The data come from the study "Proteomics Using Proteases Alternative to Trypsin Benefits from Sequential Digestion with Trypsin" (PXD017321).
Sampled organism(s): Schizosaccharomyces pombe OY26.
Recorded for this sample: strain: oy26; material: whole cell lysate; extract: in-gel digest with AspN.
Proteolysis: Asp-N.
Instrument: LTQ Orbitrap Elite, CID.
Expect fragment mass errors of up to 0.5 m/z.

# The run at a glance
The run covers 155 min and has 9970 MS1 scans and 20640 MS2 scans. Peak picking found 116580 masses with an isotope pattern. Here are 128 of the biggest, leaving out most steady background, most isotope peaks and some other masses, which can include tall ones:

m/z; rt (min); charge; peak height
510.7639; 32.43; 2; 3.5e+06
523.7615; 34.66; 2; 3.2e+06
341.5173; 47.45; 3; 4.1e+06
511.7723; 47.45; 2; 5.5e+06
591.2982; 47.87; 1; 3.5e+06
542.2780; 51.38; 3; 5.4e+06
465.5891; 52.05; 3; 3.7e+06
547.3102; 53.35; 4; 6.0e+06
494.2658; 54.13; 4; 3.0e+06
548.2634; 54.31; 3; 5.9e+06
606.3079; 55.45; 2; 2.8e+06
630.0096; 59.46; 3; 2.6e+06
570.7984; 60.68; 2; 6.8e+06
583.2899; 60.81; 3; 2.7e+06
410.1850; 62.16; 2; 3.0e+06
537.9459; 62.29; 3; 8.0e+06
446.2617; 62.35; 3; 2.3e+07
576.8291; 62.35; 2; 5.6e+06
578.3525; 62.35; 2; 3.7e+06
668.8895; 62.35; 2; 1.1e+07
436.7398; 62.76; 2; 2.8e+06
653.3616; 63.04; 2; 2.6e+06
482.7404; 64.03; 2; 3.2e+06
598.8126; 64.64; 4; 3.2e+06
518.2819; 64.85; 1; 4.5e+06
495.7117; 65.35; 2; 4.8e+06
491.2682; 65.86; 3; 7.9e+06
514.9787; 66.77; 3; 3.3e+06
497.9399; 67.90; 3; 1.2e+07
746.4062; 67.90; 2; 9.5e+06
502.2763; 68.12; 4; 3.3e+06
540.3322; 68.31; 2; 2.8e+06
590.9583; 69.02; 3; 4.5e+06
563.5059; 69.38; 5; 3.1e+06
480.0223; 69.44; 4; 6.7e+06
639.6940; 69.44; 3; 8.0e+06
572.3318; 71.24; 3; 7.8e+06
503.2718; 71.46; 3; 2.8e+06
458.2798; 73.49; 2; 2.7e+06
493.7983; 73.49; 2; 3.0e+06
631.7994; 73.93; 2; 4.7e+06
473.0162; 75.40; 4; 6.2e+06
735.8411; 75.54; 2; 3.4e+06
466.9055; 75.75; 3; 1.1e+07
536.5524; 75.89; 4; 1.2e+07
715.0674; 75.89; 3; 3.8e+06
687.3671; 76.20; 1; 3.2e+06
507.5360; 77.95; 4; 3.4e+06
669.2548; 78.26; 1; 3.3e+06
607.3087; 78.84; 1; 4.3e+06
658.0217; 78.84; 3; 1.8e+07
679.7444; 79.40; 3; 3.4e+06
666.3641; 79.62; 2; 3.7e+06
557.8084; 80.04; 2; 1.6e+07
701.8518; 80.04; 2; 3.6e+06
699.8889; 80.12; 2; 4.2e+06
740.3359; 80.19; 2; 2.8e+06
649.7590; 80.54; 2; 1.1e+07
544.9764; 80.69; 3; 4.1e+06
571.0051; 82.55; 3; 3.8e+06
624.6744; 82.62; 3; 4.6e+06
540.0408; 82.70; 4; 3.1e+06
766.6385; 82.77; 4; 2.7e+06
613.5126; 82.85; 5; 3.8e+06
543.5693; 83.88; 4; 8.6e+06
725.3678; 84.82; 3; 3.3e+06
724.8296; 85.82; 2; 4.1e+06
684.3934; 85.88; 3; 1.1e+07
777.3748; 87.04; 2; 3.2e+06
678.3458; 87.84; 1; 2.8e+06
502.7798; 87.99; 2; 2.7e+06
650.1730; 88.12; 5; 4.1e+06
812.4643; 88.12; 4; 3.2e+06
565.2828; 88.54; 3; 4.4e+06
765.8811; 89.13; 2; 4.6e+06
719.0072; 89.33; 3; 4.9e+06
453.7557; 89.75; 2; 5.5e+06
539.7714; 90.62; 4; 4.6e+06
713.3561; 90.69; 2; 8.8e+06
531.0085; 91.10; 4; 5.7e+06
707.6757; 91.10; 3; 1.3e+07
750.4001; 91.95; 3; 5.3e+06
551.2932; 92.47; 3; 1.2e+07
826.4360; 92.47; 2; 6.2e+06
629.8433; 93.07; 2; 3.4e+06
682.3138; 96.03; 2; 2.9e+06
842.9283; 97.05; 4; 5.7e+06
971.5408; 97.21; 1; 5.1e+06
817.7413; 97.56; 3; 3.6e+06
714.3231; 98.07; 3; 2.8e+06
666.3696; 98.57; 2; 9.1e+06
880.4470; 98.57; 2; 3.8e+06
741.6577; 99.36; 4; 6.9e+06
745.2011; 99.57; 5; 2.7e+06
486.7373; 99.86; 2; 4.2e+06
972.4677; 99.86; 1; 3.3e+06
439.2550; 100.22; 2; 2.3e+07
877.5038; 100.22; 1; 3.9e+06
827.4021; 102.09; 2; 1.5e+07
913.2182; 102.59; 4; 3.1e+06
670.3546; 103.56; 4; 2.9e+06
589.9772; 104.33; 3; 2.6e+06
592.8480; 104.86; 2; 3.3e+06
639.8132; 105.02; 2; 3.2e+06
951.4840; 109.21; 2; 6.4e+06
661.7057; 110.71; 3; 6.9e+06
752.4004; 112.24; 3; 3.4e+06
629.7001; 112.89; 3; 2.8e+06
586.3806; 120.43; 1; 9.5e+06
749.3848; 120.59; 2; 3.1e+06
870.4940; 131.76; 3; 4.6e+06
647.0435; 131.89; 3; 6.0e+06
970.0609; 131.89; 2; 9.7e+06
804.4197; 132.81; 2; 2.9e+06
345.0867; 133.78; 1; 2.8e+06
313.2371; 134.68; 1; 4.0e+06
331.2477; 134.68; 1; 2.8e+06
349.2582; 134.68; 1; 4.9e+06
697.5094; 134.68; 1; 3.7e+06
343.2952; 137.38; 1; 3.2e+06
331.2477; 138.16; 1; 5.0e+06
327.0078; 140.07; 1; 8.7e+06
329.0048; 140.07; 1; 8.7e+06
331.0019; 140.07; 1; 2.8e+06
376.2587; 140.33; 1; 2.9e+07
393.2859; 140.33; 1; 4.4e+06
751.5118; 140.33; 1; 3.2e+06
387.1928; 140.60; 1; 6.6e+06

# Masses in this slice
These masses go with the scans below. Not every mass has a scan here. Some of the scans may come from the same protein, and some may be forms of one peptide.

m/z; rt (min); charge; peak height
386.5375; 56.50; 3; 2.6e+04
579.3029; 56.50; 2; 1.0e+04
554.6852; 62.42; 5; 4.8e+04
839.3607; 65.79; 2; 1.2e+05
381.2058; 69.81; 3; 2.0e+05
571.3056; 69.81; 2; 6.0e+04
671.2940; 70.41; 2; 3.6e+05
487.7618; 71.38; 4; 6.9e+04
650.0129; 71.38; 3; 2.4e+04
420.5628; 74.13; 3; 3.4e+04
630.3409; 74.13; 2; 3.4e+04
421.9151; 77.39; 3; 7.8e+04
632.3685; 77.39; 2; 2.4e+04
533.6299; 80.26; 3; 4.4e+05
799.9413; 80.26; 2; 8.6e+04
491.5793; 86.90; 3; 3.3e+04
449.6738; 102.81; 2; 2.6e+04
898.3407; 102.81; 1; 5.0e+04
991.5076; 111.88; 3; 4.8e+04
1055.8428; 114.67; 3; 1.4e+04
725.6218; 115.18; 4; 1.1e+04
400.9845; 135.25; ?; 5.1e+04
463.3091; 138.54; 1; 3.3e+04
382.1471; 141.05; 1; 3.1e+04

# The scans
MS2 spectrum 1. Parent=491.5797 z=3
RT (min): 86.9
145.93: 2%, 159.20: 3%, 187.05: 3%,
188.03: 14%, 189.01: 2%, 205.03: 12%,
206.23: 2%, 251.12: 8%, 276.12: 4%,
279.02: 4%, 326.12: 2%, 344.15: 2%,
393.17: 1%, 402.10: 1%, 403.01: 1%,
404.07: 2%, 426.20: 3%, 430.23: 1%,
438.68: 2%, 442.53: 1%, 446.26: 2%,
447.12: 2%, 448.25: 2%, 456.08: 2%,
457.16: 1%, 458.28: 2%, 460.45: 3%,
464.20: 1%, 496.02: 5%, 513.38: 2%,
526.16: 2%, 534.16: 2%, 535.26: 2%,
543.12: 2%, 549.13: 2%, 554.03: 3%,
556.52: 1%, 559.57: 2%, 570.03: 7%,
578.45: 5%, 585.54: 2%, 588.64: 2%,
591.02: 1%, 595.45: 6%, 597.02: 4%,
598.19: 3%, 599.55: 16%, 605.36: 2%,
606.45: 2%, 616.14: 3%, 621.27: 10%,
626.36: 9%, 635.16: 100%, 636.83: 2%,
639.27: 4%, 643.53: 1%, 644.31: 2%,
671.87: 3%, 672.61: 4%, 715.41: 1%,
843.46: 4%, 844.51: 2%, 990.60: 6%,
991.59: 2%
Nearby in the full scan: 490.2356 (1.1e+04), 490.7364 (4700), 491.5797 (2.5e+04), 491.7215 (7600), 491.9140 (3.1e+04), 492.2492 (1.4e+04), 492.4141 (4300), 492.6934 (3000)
Best match: DYFKKEAIAMAW
How sure: secure
Other possibilities: none close
From: Alanine--tRNA ligase (ala1, O13914)
Fragment ions:
- y1-H2O+, 187.05
- y1-NH3+, 188.03
- y1+, 205.03
- a2+, 251.12
- y2+, 276.12
- b2+, 279.02
- b3+, 426.20
- b10++, 599.55
- b11++, 635.16

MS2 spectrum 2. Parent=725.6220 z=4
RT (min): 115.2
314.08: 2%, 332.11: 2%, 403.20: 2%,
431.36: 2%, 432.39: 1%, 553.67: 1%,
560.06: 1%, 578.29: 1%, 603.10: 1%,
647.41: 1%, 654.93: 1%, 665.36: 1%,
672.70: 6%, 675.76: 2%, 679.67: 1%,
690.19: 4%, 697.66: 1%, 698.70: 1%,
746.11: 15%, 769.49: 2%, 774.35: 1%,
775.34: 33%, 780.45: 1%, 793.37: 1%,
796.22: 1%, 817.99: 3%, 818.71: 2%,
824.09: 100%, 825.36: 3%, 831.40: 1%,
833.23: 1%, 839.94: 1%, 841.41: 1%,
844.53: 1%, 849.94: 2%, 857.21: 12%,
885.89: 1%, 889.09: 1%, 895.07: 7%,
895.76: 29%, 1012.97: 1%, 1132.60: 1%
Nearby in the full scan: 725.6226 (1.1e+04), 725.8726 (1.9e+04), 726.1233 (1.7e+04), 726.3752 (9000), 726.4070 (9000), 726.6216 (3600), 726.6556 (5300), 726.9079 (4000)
Best match: DTDVFSPIFAKIQELTNARPYTGKMG
How sure: probable
Other possibilities: none close
From: Alanine--tRNA ligase (ala1, O13914)
Fragment ions:
- b3-H2O+, 314.08
- b3+, 332.11
- b4+, 431.36
- y20+++, 746.11
- y22-H2O+++, 817.99
- y22+++, 824.09
- y23+++, 857.21

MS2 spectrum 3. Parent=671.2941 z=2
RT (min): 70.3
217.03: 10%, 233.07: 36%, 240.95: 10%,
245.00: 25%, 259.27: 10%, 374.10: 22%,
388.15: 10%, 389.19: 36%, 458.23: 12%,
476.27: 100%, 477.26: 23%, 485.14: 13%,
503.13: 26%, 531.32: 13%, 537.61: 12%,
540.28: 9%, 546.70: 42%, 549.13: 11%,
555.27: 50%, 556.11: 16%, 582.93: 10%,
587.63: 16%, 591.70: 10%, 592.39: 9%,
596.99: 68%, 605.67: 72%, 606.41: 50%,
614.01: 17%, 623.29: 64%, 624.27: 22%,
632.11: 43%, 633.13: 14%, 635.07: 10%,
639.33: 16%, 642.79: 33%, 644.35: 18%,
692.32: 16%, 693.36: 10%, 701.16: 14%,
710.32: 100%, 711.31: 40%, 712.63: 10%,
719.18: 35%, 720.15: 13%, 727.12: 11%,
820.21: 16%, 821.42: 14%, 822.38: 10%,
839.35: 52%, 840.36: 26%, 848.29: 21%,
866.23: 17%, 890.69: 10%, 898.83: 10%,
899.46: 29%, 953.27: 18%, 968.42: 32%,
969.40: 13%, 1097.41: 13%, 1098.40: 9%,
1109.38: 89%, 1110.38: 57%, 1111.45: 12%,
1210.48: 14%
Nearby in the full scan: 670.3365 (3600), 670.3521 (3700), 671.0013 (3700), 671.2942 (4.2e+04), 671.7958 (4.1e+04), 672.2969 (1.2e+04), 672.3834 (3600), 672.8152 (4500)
Best match: DEEEESFSRTL
How sure: secure
Other possibilities: none close
From: Alanine--tRNA ligase (ala1, O13914)
Fragment ions:
- a2+, 217.03
- y2+, 233.07
- b2+, 245.00
- b3+, 374.10
- y3+, 389.19
- y4-H2O+, 458.23
- y4+, 476.27
- y4+ 13C, 477.26
- b4-H2O+, 485.14
- b4+, 503.13
- b9++, 555.27
- b10++, 605.67
- y10++ or b5-H2O+, 614.01
- y5+, 623.29
- y5+ 13C, 624.27
- b5+, 632.11
- b5+ 13C, 633.13
- y6-H2O+, 692.32
- b6-H2O+, 701.16
- y6+, 710.32
- y6+ 13C, 711.31
- b6+, 719.18
- b6+ 13C, 720.15
- y7+, 839.35
- y7+ 13C, 840.36
- b7-H2O+, 848.29
- b7+, 866.23
- b8+, 953.27
- y8+, 968.42
- y8+ 13C, 969.40
- y9+, 1097.41
- y9+ 13C, 1098.40
- b9+, 1109.38
- b9+ 13C, 1110.38
- b10+, 1210.48

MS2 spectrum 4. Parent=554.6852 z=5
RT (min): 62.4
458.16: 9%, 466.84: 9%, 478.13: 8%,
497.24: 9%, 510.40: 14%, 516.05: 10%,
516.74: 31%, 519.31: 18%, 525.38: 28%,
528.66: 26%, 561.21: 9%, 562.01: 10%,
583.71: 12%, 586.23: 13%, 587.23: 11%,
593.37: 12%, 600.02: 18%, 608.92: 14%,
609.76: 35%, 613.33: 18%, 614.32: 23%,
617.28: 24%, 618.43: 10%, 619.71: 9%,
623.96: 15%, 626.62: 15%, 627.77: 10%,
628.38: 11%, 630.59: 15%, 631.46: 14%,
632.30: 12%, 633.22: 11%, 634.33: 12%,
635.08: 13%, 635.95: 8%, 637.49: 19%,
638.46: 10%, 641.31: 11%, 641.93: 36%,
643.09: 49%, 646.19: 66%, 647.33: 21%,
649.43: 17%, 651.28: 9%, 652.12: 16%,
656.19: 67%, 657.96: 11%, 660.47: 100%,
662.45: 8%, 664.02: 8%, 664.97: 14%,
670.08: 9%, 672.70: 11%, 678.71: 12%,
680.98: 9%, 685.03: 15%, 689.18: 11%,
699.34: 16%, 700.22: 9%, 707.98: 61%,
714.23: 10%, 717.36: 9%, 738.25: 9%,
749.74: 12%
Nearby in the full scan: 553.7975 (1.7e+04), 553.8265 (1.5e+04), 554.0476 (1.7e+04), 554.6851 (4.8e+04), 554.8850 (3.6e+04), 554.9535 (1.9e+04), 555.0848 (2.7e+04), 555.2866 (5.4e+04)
Best match: DRGEKMFEQYAAAAKKTPSKTLQGN
How sure: secure
Other possibilities: none close
From: Alanine--tRNA ligase (ala1, O13914)
Fragment ions:
- b4+, 458.16
- b5+, 586.23
- b10++ or b17+++, 643.09
- y6+, 660.47
- y14++, 707.98
- b6+, 717.36

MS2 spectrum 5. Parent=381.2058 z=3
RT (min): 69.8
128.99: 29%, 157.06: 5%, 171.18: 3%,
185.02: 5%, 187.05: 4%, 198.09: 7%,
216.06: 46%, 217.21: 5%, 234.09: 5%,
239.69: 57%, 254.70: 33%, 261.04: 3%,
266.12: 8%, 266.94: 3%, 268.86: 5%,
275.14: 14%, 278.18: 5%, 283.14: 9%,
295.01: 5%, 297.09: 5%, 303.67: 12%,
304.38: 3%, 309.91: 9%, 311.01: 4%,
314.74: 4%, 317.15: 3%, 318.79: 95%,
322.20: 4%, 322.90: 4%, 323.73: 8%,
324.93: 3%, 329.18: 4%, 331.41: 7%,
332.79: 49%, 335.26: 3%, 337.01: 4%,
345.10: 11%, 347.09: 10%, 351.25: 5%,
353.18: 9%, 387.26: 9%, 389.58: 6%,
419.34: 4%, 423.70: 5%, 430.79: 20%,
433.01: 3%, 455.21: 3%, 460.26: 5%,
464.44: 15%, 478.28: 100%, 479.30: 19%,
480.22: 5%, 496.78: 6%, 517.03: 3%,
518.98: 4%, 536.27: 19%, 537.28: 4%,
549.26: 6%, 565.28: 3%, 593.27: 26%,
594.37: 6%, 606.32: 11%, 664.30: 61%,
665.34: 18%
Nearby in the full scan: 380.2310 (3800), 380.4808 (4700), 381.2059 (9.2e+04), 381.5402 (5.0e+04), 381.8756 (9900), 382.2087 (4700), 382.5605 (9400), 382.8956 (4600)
Best match: DVHALGALSKM
How sure: secure
Other possibilities: none close
From: Alanine--tRNA ligase (ala1, O13914)
Fragment ions:
- a2+, 187.05
- y4++, 239.69
- y5++, 275.14
- y2+, 278.18
- y6++, 303.67
- y9+++, 309.91
- b7-H2O++, 323.73
- b7++, 332.79
- y3-H2O+, 347.09
- y4-H2O+, 460.26
- y9++, 464.44
- y4+, 478.28
- y4+ 13C, 479.30
- b10++, 496.78
- b5+, 536.27
- b5+ 13C, 537.28
- y5+, 549.26
- b6+, 593.27
- b6+ 13C, 594.37
- y6+, 606.32
- b7+, 664.30
- b7+ 13C, 665.34

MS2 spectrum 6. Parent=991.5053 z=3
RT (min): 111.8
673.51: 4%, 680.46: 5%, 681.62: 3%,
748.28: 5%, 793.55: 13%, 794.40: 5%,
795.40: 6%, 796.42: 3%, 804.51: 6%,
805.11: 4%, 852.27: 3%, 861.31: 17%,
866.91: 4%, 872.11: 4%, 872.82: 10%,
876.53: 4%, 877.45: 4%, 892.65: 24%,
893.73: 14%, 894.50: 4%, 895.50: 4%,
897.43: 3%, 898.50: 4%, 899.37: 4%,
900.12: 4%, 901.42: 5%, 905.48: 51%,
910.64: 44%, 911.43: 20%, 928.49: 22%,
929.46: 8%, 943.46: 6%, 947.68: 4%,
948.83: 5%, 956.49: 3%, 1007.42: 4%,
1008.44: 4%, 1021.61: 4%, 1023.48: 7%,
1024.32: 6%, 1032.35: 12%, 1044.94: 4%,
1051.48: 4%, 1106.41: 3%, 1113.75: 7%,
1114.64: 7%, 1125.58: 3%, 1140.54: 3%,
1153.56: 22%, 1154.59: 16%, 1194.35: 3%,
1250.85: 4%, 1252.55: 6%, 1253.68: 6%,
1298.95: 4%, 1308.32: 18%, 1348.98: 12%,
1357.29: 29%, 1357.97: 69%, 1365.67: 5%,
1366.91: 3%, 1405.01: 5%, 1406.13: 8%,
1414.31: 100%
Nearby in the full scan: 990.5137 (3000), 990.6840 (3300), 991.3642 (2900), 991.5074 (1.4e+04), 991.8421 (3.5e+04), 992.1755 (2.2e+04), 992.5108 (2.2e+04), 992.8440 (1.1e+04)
Best match: DFSYKSSIPIDKLLLVENYC(cam)NNVIQ
How sure: probable
Other possibilities: none close
From: Alanine--tRNA ligase (ala1, O13914)
Fragment ions:
- b14++, 804.51
- b15++, 861.31
- b23+++, 905.48
- b16++, 910.64
- b8+, 928.49
- b8+ 13C, 929.46
- b18++, 1032.35
- b19++, 1113.75
- y9+, 1153.56
- y9+ 13C, 1154.59
- y10+, 1252.55
- b11+, 1253.68
- b23++, 1357.29
- y11+, 1365.67

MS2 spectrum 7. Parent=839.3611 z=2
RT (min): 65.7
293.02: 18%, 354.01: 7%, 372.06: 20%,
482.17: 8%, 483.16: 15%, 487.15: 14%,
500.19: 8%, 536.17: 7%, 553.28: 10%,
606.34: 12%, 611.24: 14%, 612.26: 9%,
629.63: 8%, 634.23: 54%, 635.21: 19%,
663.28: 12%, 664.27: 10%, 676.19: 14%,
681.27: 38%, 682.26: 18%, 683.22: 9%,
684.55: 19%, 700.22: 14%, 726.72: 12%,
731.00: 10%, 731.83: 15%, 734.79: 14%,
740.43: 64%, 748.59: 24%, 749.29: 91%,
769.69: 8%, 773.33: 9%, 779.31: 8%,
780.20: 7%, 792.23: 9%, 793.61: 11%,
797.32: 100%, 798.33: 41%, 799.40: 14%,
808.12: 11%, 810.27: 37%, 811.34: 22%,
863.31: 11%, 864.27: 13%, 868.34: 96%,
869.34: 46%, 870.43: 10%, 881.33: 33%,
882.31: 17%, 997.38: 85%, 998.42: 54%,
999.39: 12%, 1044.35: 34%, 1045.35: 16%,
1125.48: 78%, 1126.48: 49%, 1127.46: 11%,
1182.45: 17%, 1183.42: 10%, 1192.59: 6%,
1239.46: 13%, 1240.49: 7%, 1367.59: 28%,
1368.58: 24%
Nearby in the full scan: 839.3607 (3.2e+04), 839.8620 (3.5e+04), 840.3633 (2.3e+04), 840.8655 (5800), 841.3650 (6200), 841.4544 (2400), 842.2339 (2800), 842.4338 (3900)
Best match: DRTNFYAEQGGQEY
How sure: secure
Other possibilities: none close
From: Alanine--tRNA ligase (ala1, O13914)
Fragment ions:
- y2-H2O+, 293.02
- b4+, 487.15
- y5-NH3+, 536.17
- y5+, 553.28
- a5+, 606.34
- b5+, 634.23
- b5+ 13C, 635.21
- y6-H2O+, 663.28
- y6+, 681.27
- y6+ 13C, 682.26
- b13++, 749.29
- b6-H2O+, 779.31
- y7-H2O+, 792.23
- b6+, 797.32
- b6+ 13C, 798.33
- y7+, 810.27
- y7+ 13C, 811.34
- y8-H2O+, 863.31
- y8-NH3+, 864.27
- b7+, 868.34
- b7+ 13C, 869.34
- y8+, 881.33
- y8+ 13C, 882.31
- b8+, 997.38
- b8+ 13C, 998.42
- y9+, 1044.35
- y9+ 13C, 1045.35
- b9+, 1125.48
- b9+ 13C, 1126.48
- b10+, 1182.45
- b10+ 13C, 1183.42
- b11+, 1239.46
- b11+ 13C, 1240.49
- b12+, 1367.59
- b12+ 13C, 1368.58

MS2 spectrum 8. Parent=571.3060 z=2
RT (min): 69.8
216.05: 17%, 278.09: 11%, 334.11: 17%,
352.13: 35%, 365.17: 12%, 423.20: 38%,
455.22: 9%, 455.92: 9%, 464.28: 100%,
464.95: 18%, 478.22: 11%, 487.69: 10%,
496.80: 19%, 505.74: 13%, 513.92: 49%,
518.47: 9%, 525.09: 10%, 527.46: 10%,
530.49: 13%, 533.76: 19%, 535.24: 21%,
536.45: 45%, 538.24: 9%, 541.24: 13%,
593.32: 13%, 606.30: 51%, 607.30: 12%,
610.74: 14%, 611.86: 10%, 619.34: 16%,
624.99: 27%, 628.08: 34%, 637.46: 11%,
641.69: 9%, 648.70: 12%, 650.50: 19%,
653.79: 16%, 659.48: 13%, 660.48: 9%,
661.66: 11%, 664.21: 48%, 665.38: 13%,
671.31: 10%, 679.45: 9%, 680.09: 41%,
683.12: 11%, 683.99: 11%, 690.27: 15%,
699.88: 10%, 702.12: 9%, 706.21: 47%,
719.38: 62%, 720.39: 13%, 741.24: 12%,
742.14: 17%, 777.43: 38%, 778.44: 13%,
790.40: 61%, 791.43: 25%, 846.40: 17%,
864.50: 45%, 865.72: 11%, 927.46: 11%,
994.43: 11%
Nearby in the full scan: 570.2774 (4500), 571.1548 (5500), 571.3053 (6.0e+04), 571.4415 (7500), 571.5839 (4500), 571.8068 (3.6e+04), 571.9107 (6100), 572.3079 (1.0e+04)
The same neutral mass as scan 5, in a different charge state and at about the same time. Shared peaks include that scan's b6+, b7+, y2+, y4+, y6+ and y9++.
Best match: DVHALGALSKM
How sure: secure
Other possibilities: none close
From: Alanine--tRNA ligase (ala1, O13914)
Fragment ions:
- y2+, 278.09
- b3-H2O+, 334.11
- b3+, 352.13
- y3+, 365.17
- b4+, 423.20
- y9++, 464.28
- y4+, 478.22
- y10++, 513.92
- b6+, 593.32
- y6+, 606.30
- y6+ 13C, 607.30
- b7+, 664.21
- b7+ 13C, 665.38
- y7+, 719.38
- y7+ 13C, 720.39
- b8+, 777.43
- b8+ 13C, 778.44
- y8+, 790.40
- y8+ 13C, 791.43
- b9-H2O+, 846.40
- b9+, 864.50
- y9+, 927.46

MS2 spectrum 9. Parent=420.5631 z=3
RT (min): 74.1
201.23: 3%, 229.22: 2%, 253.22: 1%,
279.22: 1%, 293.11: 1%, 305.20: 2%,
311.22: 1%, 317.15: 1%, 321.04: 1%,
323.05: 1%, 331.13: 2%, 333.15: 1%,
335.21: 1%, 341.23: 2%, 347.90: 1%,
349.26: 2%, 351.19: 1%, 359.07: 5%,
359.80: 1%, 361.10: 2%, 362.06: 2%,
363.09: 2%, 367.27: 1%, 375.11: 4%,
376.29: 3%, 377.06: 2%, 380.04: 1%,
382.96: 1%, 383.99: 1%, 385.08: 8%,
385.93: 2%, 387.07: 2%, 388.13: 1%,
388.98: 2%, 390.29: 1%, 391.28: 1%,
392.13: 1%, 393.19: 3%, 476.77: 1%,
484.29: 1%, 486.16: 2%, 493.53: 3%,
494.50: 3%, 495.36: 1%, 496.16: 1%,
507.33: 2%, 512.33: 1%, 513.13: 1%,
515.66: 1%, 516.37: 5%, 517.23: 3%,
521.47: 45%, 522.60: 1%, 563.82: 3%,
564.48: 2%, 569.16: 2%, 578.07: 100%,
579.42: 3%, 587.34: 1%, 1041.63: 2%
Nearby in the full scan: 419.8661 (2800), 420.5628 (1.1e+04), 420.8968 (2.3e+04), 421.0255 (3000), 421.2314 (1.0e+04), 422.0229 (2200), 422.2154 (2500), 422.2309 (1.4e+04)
Best match: DHVRTLTFAIS
How sure: secure
Other possibilities: none close
From: Alanine--tRNA ligase (ala1, O13914)
Fragment ions:
- y2-H2O+, 201.23
- b8++, 486.16
- b9++, 521.47
- y10-H2O++, 563.82
- b10++, 578.07

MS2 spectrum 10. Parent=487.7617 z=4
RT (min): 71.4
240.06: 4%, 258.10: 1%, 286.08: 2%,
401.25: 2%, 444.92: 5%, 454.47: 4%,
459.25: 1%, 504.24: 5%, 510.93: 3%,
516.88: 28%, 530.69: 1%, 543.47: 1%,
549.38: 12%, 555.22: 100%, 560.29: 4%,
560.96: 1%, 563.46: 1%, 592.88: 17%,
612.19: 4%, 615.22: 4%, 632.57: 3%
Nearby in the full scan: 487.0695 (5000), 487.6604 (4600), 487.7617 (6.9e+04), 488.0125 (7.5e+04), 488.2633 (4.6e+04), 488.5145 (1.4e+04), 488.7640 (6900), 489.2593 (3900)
Best match: DGIDQRGSLVSQEKLRF
How sure: secure
Other possibilities: none close
From: Alanine--tRNA ligase (ala1, O13914)
Fragment ions:
- b4+, 401.25
- y7++, 454.47
- y13+++, 516.88
- y14-H2O+++ or y14-NH3+++, 549.38
- y14+++, 555.22
- y9++, 560.29
- y15+++, 592.88
- y11++, 632.57

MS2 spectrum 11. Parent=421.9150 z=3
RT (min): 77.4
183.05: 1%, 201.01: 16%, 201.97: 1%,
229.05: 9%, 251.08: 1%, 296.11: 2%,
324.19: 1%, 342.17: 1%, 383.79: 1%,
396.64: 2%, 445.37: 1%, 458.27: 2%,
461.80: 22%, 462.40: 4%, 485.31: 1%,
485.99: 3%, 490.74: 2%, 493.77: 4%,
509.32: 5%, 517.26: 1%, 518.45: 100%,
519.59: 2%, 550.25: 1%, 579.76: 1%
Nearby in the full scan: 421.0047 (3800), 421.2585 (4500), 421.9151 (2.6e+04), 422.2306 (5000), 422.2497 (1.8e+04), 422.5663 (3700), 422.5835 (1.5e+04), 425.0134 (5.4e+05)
Best match: DLLTNVYGLKK
How sure: probable
Other possibilities: none close
From: Alanine--tRNA ligase (ala1, O13914)
Fragment ions:
- a2+, 201.01
- b2+, 229.05
- y8++, 461.80
- y9-H2O++, 509.32
- y9++, 518.45

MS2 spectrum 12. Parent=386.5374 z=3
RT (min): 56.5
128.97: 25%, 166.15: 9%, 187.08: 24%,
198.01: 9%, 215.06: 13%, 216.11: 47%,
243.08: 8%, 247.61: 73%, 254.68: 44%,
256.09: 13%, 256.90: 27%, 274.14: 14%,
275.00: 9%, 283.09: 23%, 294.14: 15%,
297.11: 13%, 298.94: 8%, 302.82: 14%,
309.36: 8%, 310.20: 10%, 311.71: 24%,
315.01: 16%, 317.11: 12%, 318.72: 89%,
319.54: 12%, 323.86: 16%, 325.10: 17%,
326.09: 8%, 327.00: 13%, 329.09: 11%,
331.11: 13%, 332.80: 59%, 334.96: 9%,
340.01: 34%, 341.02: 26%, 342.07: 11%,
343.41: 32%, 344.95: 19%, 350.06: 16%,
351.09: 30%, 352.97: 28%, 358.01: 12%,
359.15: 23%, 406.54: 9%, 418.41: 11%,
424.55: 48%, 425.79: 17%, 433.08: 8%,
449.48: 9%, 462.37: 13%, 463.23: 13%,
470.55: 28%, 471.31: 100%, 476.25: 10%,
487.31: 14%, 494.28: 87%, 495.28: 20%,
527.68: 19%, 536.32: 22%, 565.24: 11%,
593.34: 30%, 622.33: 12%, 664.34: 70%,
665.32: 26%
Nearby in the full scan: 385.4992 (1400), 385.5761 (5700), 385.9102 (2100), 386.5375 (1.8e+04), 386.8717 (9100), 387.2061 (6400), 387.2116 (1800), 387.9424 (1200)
Against scan 8, this peptide measures about 15.99 Da heavier. Recurring here: scan 8's b6+ and b7+. Shifted by that mass: scan 8's y2+ to 294.14, y4+ to 494.28, y6+ to 622.33.
Best match: DVHALGALSKM(ox)
How sure: secure
Other possibilities: none close
From: Alanine--tRNA ligase (ala1, O13914)
Fragment ions:
- y1+, 166.15
- a2+, 187.08
- b2+, 215.06
- y5++, 283.09
- y2+, 294.14
- b6++, 297.11
- y6++, 311.71
- b7++, 332.80
- b9++, 433.08
- y4+, 494.28
- y4+ 13C, 495.28
- b5+, 536.32
- y5+, 565.24
- b6+, 593.34
- y6+, 622.33
- b7+, 664.34
- b7+ 13C, 665.32

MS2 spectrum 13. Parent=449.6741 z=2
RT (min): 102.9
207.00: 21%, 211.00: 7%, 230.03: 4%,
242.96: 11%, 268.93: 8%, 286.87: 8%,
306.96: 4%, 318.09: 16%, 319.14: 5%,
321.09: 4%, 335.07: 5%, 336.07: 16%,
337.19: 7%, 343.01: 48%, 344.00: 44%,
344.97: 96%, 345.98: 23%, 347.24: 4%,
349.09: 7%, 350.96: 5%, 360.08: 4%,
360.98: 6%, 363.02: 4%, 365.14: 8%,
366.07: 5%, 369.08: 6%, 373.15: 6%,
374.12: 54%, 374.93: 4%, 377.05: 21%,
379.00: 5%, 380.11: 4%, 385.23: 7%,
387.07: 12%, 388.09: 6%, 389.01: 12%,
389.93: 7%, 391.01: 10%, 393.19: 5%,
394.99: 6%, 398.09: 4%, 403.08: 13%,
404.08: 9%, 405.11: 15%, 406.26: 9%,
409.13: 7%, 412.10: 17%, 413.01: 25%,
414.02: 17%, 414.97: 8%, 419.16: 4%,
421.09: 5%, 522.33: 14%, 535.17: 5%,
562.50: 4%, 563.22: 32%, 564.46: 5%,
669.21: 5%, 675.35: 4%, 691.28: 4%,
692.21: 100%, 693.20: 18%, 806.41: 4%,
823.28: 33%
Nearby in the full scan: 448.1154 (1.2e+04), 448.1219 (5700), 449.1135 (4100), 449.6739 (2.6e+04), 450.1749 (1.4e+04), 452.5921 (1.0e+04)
Best match: DNFWEMG
How sure: secure
Other possibilities: none close
From: Alanine--tRNA ligase (ala1, O13914)
Fragment ions:
- y2+, 207.00
- b2+, 230.03
- y3-H2O+, 318.09
- y3+, 336.07
- a3+, 349.09
- b3-NH3+, 360.08
- b3+, 377.05
- a4+, 535.17
- b4+, 563.22
- y5+, 669.21
- b5+, 692.21
- b5+ 13C, 693.20
- b6+, 823.28

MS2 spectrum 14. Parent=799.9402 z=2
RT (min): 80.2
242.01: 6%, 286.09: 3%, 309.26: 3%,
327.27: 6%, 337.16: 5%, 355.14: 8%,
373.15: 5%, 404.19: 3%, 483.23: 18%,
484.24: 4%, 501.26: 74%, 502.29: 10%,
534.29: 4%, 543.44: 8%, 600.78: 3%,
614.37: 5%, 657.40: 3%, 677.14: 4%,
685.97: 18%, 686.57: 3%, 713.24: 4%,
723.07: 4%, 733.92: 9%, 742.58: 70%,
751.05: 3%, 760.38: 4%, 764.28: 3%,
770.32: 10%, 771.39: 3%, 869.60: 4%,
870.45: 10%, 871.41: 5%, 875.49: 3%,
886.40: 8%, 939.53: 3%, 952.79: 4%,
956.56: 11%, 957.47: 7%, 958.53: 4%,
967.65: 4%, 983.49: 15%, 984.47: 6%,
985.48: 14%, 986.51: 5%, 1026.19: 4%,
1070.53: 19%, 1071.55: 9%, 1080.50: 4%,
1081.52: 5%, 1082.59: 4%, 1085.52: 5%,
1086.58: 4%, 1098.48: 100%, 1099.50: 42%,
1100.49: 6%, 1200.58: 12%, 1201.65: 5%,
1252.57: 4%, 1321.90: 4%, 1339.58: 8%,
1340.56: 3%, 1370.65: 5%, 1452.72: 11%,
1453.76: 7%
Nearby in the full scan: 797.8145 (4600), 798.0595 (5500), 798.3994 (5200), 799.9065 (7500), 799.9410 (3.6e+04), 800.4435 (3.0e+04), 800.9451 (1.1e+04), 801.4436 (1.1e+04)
Best match: DIGIDESRVIPGSLK
How sure: secure
Other possibilities: none close
From: Alanine--tRNA ligase (ala1, O13914)
Fragment ions:
- b3+, 286.09
- y4+, 404.19
- y5-H2O+, 483.23
- y5+, 501.26
- y5+ 13C, 502.29
- y10++, 543.44
- y11++, 600.78
- y6+, 614.37
- y12++, 657.40
- y13++, 685.97
- y14-H2O++ or y14-NH3++, 733.92
- y14++, 742.58
- y8+, 869.60
- b8+, 886.40
- y9-NH3+, 939.53
- y9+, 956.56
- b9+, 985.48
- b9+ 13C, 986.51
- a10+, 1070.53
- b10-H2O+, 1080.50
- b10-NH3+, 1081.52
- b10-NH3+ 13C, 1082.59
- y10+, 1085.52
- y10+ 13C, 1086.58
- b10+, 1098.48
- b10+ 13C, 1099.50
- y11+, 1200.58
- y11+ 13C, 1201.65
- b12+, 1252.57
- b13+, 1339.58
- b13+ 13C, 1340.56
- y13+, 1370.65
- b14+, 1452.72
- b14+ 13C, 1453.76

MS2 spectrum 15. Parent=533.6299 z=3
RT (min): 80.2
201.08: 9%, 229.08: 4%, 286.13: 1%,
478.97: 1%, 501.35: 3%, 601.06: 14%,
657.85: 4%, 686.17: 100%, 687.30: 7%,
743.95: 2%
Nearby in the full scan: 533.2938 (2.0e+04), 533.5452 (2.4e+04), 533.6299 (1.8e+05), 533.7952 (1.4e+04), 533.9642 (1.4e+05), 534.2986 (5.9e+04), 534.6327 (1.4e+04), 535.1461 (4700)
The same neutral mass as scan 14, at another charge and at about the same time. Recurring here: that scan's b3+, y5+, y11++, y12++ and y13++.
Best match: DIGIDESRVIPGSLK
How sure: probable
Other possibilities: none close
From: Alanine--tRNA ligase (ala1, O13914)
Fragment ions:
- a2+, 201.08
- b2+, 229.08
- b3+, 286.13
- y5+, 501.35
- y11++, 601.06
- y12++, 657.85
- y13++, 686.17

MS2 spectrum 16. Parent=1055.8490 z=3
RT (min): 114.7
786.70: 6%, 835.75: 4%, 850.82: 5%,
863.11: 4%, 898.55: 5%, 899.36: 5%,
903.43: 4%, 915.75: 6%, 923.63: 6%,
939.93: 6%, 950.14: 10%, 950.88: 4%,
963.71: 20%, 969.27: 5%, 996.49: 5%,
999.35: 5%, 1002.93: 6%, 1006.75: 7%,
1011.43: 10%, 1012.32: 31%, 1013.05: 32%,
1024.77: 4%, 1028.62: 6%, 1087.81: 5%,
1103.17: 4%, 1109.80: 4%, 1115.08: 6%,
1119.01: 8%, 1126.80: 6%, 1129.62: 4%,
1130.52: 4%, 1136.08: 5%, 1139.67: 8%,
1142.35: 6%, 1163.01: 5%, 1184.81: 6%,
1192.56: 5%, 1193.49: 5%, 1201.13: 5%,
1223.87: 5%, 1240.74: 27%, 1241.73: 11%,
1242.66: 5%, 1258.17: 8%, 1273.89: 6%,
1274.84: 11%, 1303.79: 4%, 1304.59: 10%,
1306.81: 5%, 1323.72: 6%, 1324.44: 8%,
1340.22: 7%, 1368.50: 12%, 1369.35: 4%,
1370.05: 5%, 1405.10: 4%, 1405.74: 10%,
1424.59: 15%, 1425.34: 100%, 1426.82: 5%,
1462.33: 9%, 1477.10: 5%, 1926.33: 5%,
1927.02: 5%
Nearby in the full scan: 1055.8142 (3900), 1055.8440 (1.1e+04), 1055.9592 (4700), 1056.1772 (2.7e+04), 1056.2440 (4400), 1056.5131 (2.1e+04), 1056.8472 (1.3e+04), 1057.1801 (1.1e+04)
Best match: DQLYVTYFGGHEESGLEPDLEARQLWL
How sure: secure
Other possibilities: none close
From: Alanine--tRNA ligase (ala1, O13914)
Fragment ions:
- b25+++, 950.14
- b17++, 963.71
- y17++ or y8-NH3+, 1011.43
- b18++ or b26+++, 1012.32
- y8+, 1028.62
- y20++, 1142.35
- y10+, 1240.74
- y10+ 13C, 1241.73
- b23++, 1304.59
- y23++, 1323.72
- b24++, 1368.50
- y24++, 1405.10
- b25++, 1424.59

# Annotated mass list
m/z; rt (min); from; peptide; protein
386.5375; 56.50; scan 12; DVHALGALSKM(ox); ala1
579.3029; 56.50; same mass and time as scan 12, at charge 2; DVHALGALSKM(ox); ala1
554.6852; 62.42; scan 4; DRGEKMFEQYAAAAKKTPSKTLQGN; ala1
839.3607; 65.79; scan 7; DRTNFYAEQGGQEY; ala1
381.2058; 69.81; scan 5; DVHALGALSKM; ala1
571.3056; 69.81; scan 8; DVHALGALSKM; ala1
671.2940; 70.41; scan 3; DEEEESFSRTL; ala1
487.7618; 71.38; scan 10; DGIDQRGSLVSQEKLRF; ala1
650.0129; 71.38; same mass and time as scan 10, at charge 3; DGIDQRGSLVSQEKLRF; ala1
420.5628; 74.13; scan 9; DHVRTLTFAIS; ala1
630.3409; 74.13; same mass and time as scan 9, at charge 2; DHVRTLTFAIS; ala1
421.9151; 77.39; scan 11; DLLTNVYGLKK; ala1
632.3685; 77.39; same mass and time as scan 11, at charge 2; DLLTNVYGLKK; ala1
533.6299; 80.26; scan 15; DIGIDESRVIPGSLK; ala1
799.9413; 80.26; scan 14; DIGIDESRVIPGSLK; ala1
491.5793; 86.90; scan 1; DYFKKEAIAMAW; ala1
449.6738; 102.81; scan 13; DNFWEMG; ala1
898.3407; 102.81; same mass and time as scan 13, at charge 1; DNFWEMG; ala1
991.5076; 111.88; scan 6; DFSYKSSIPIDKLLLVENYC(cam)NNVIQ; ala1
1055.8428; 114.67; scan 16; DQLYVTYFGGHEESGLEPDLEARQLWL; ala1
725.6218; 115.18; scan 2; DTDVFSPIFAKIQELTNARPYTGKMG; ala1
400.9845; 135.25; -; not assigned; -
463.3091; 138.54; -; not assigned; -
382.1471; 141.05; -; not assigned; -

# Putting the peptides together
- Scans 1, 2, 3, 4, 5, 6, 7, 8, 9, 10, 11, 12, 13, 14, 15 and 16: 13 peptides of Alanine--tRNA ligase (ala1, O13914). These scans cover residues 113-184, 264-289, 305-315, 382-417, 477-487, 535-548 and 622-663 of its 959 residues.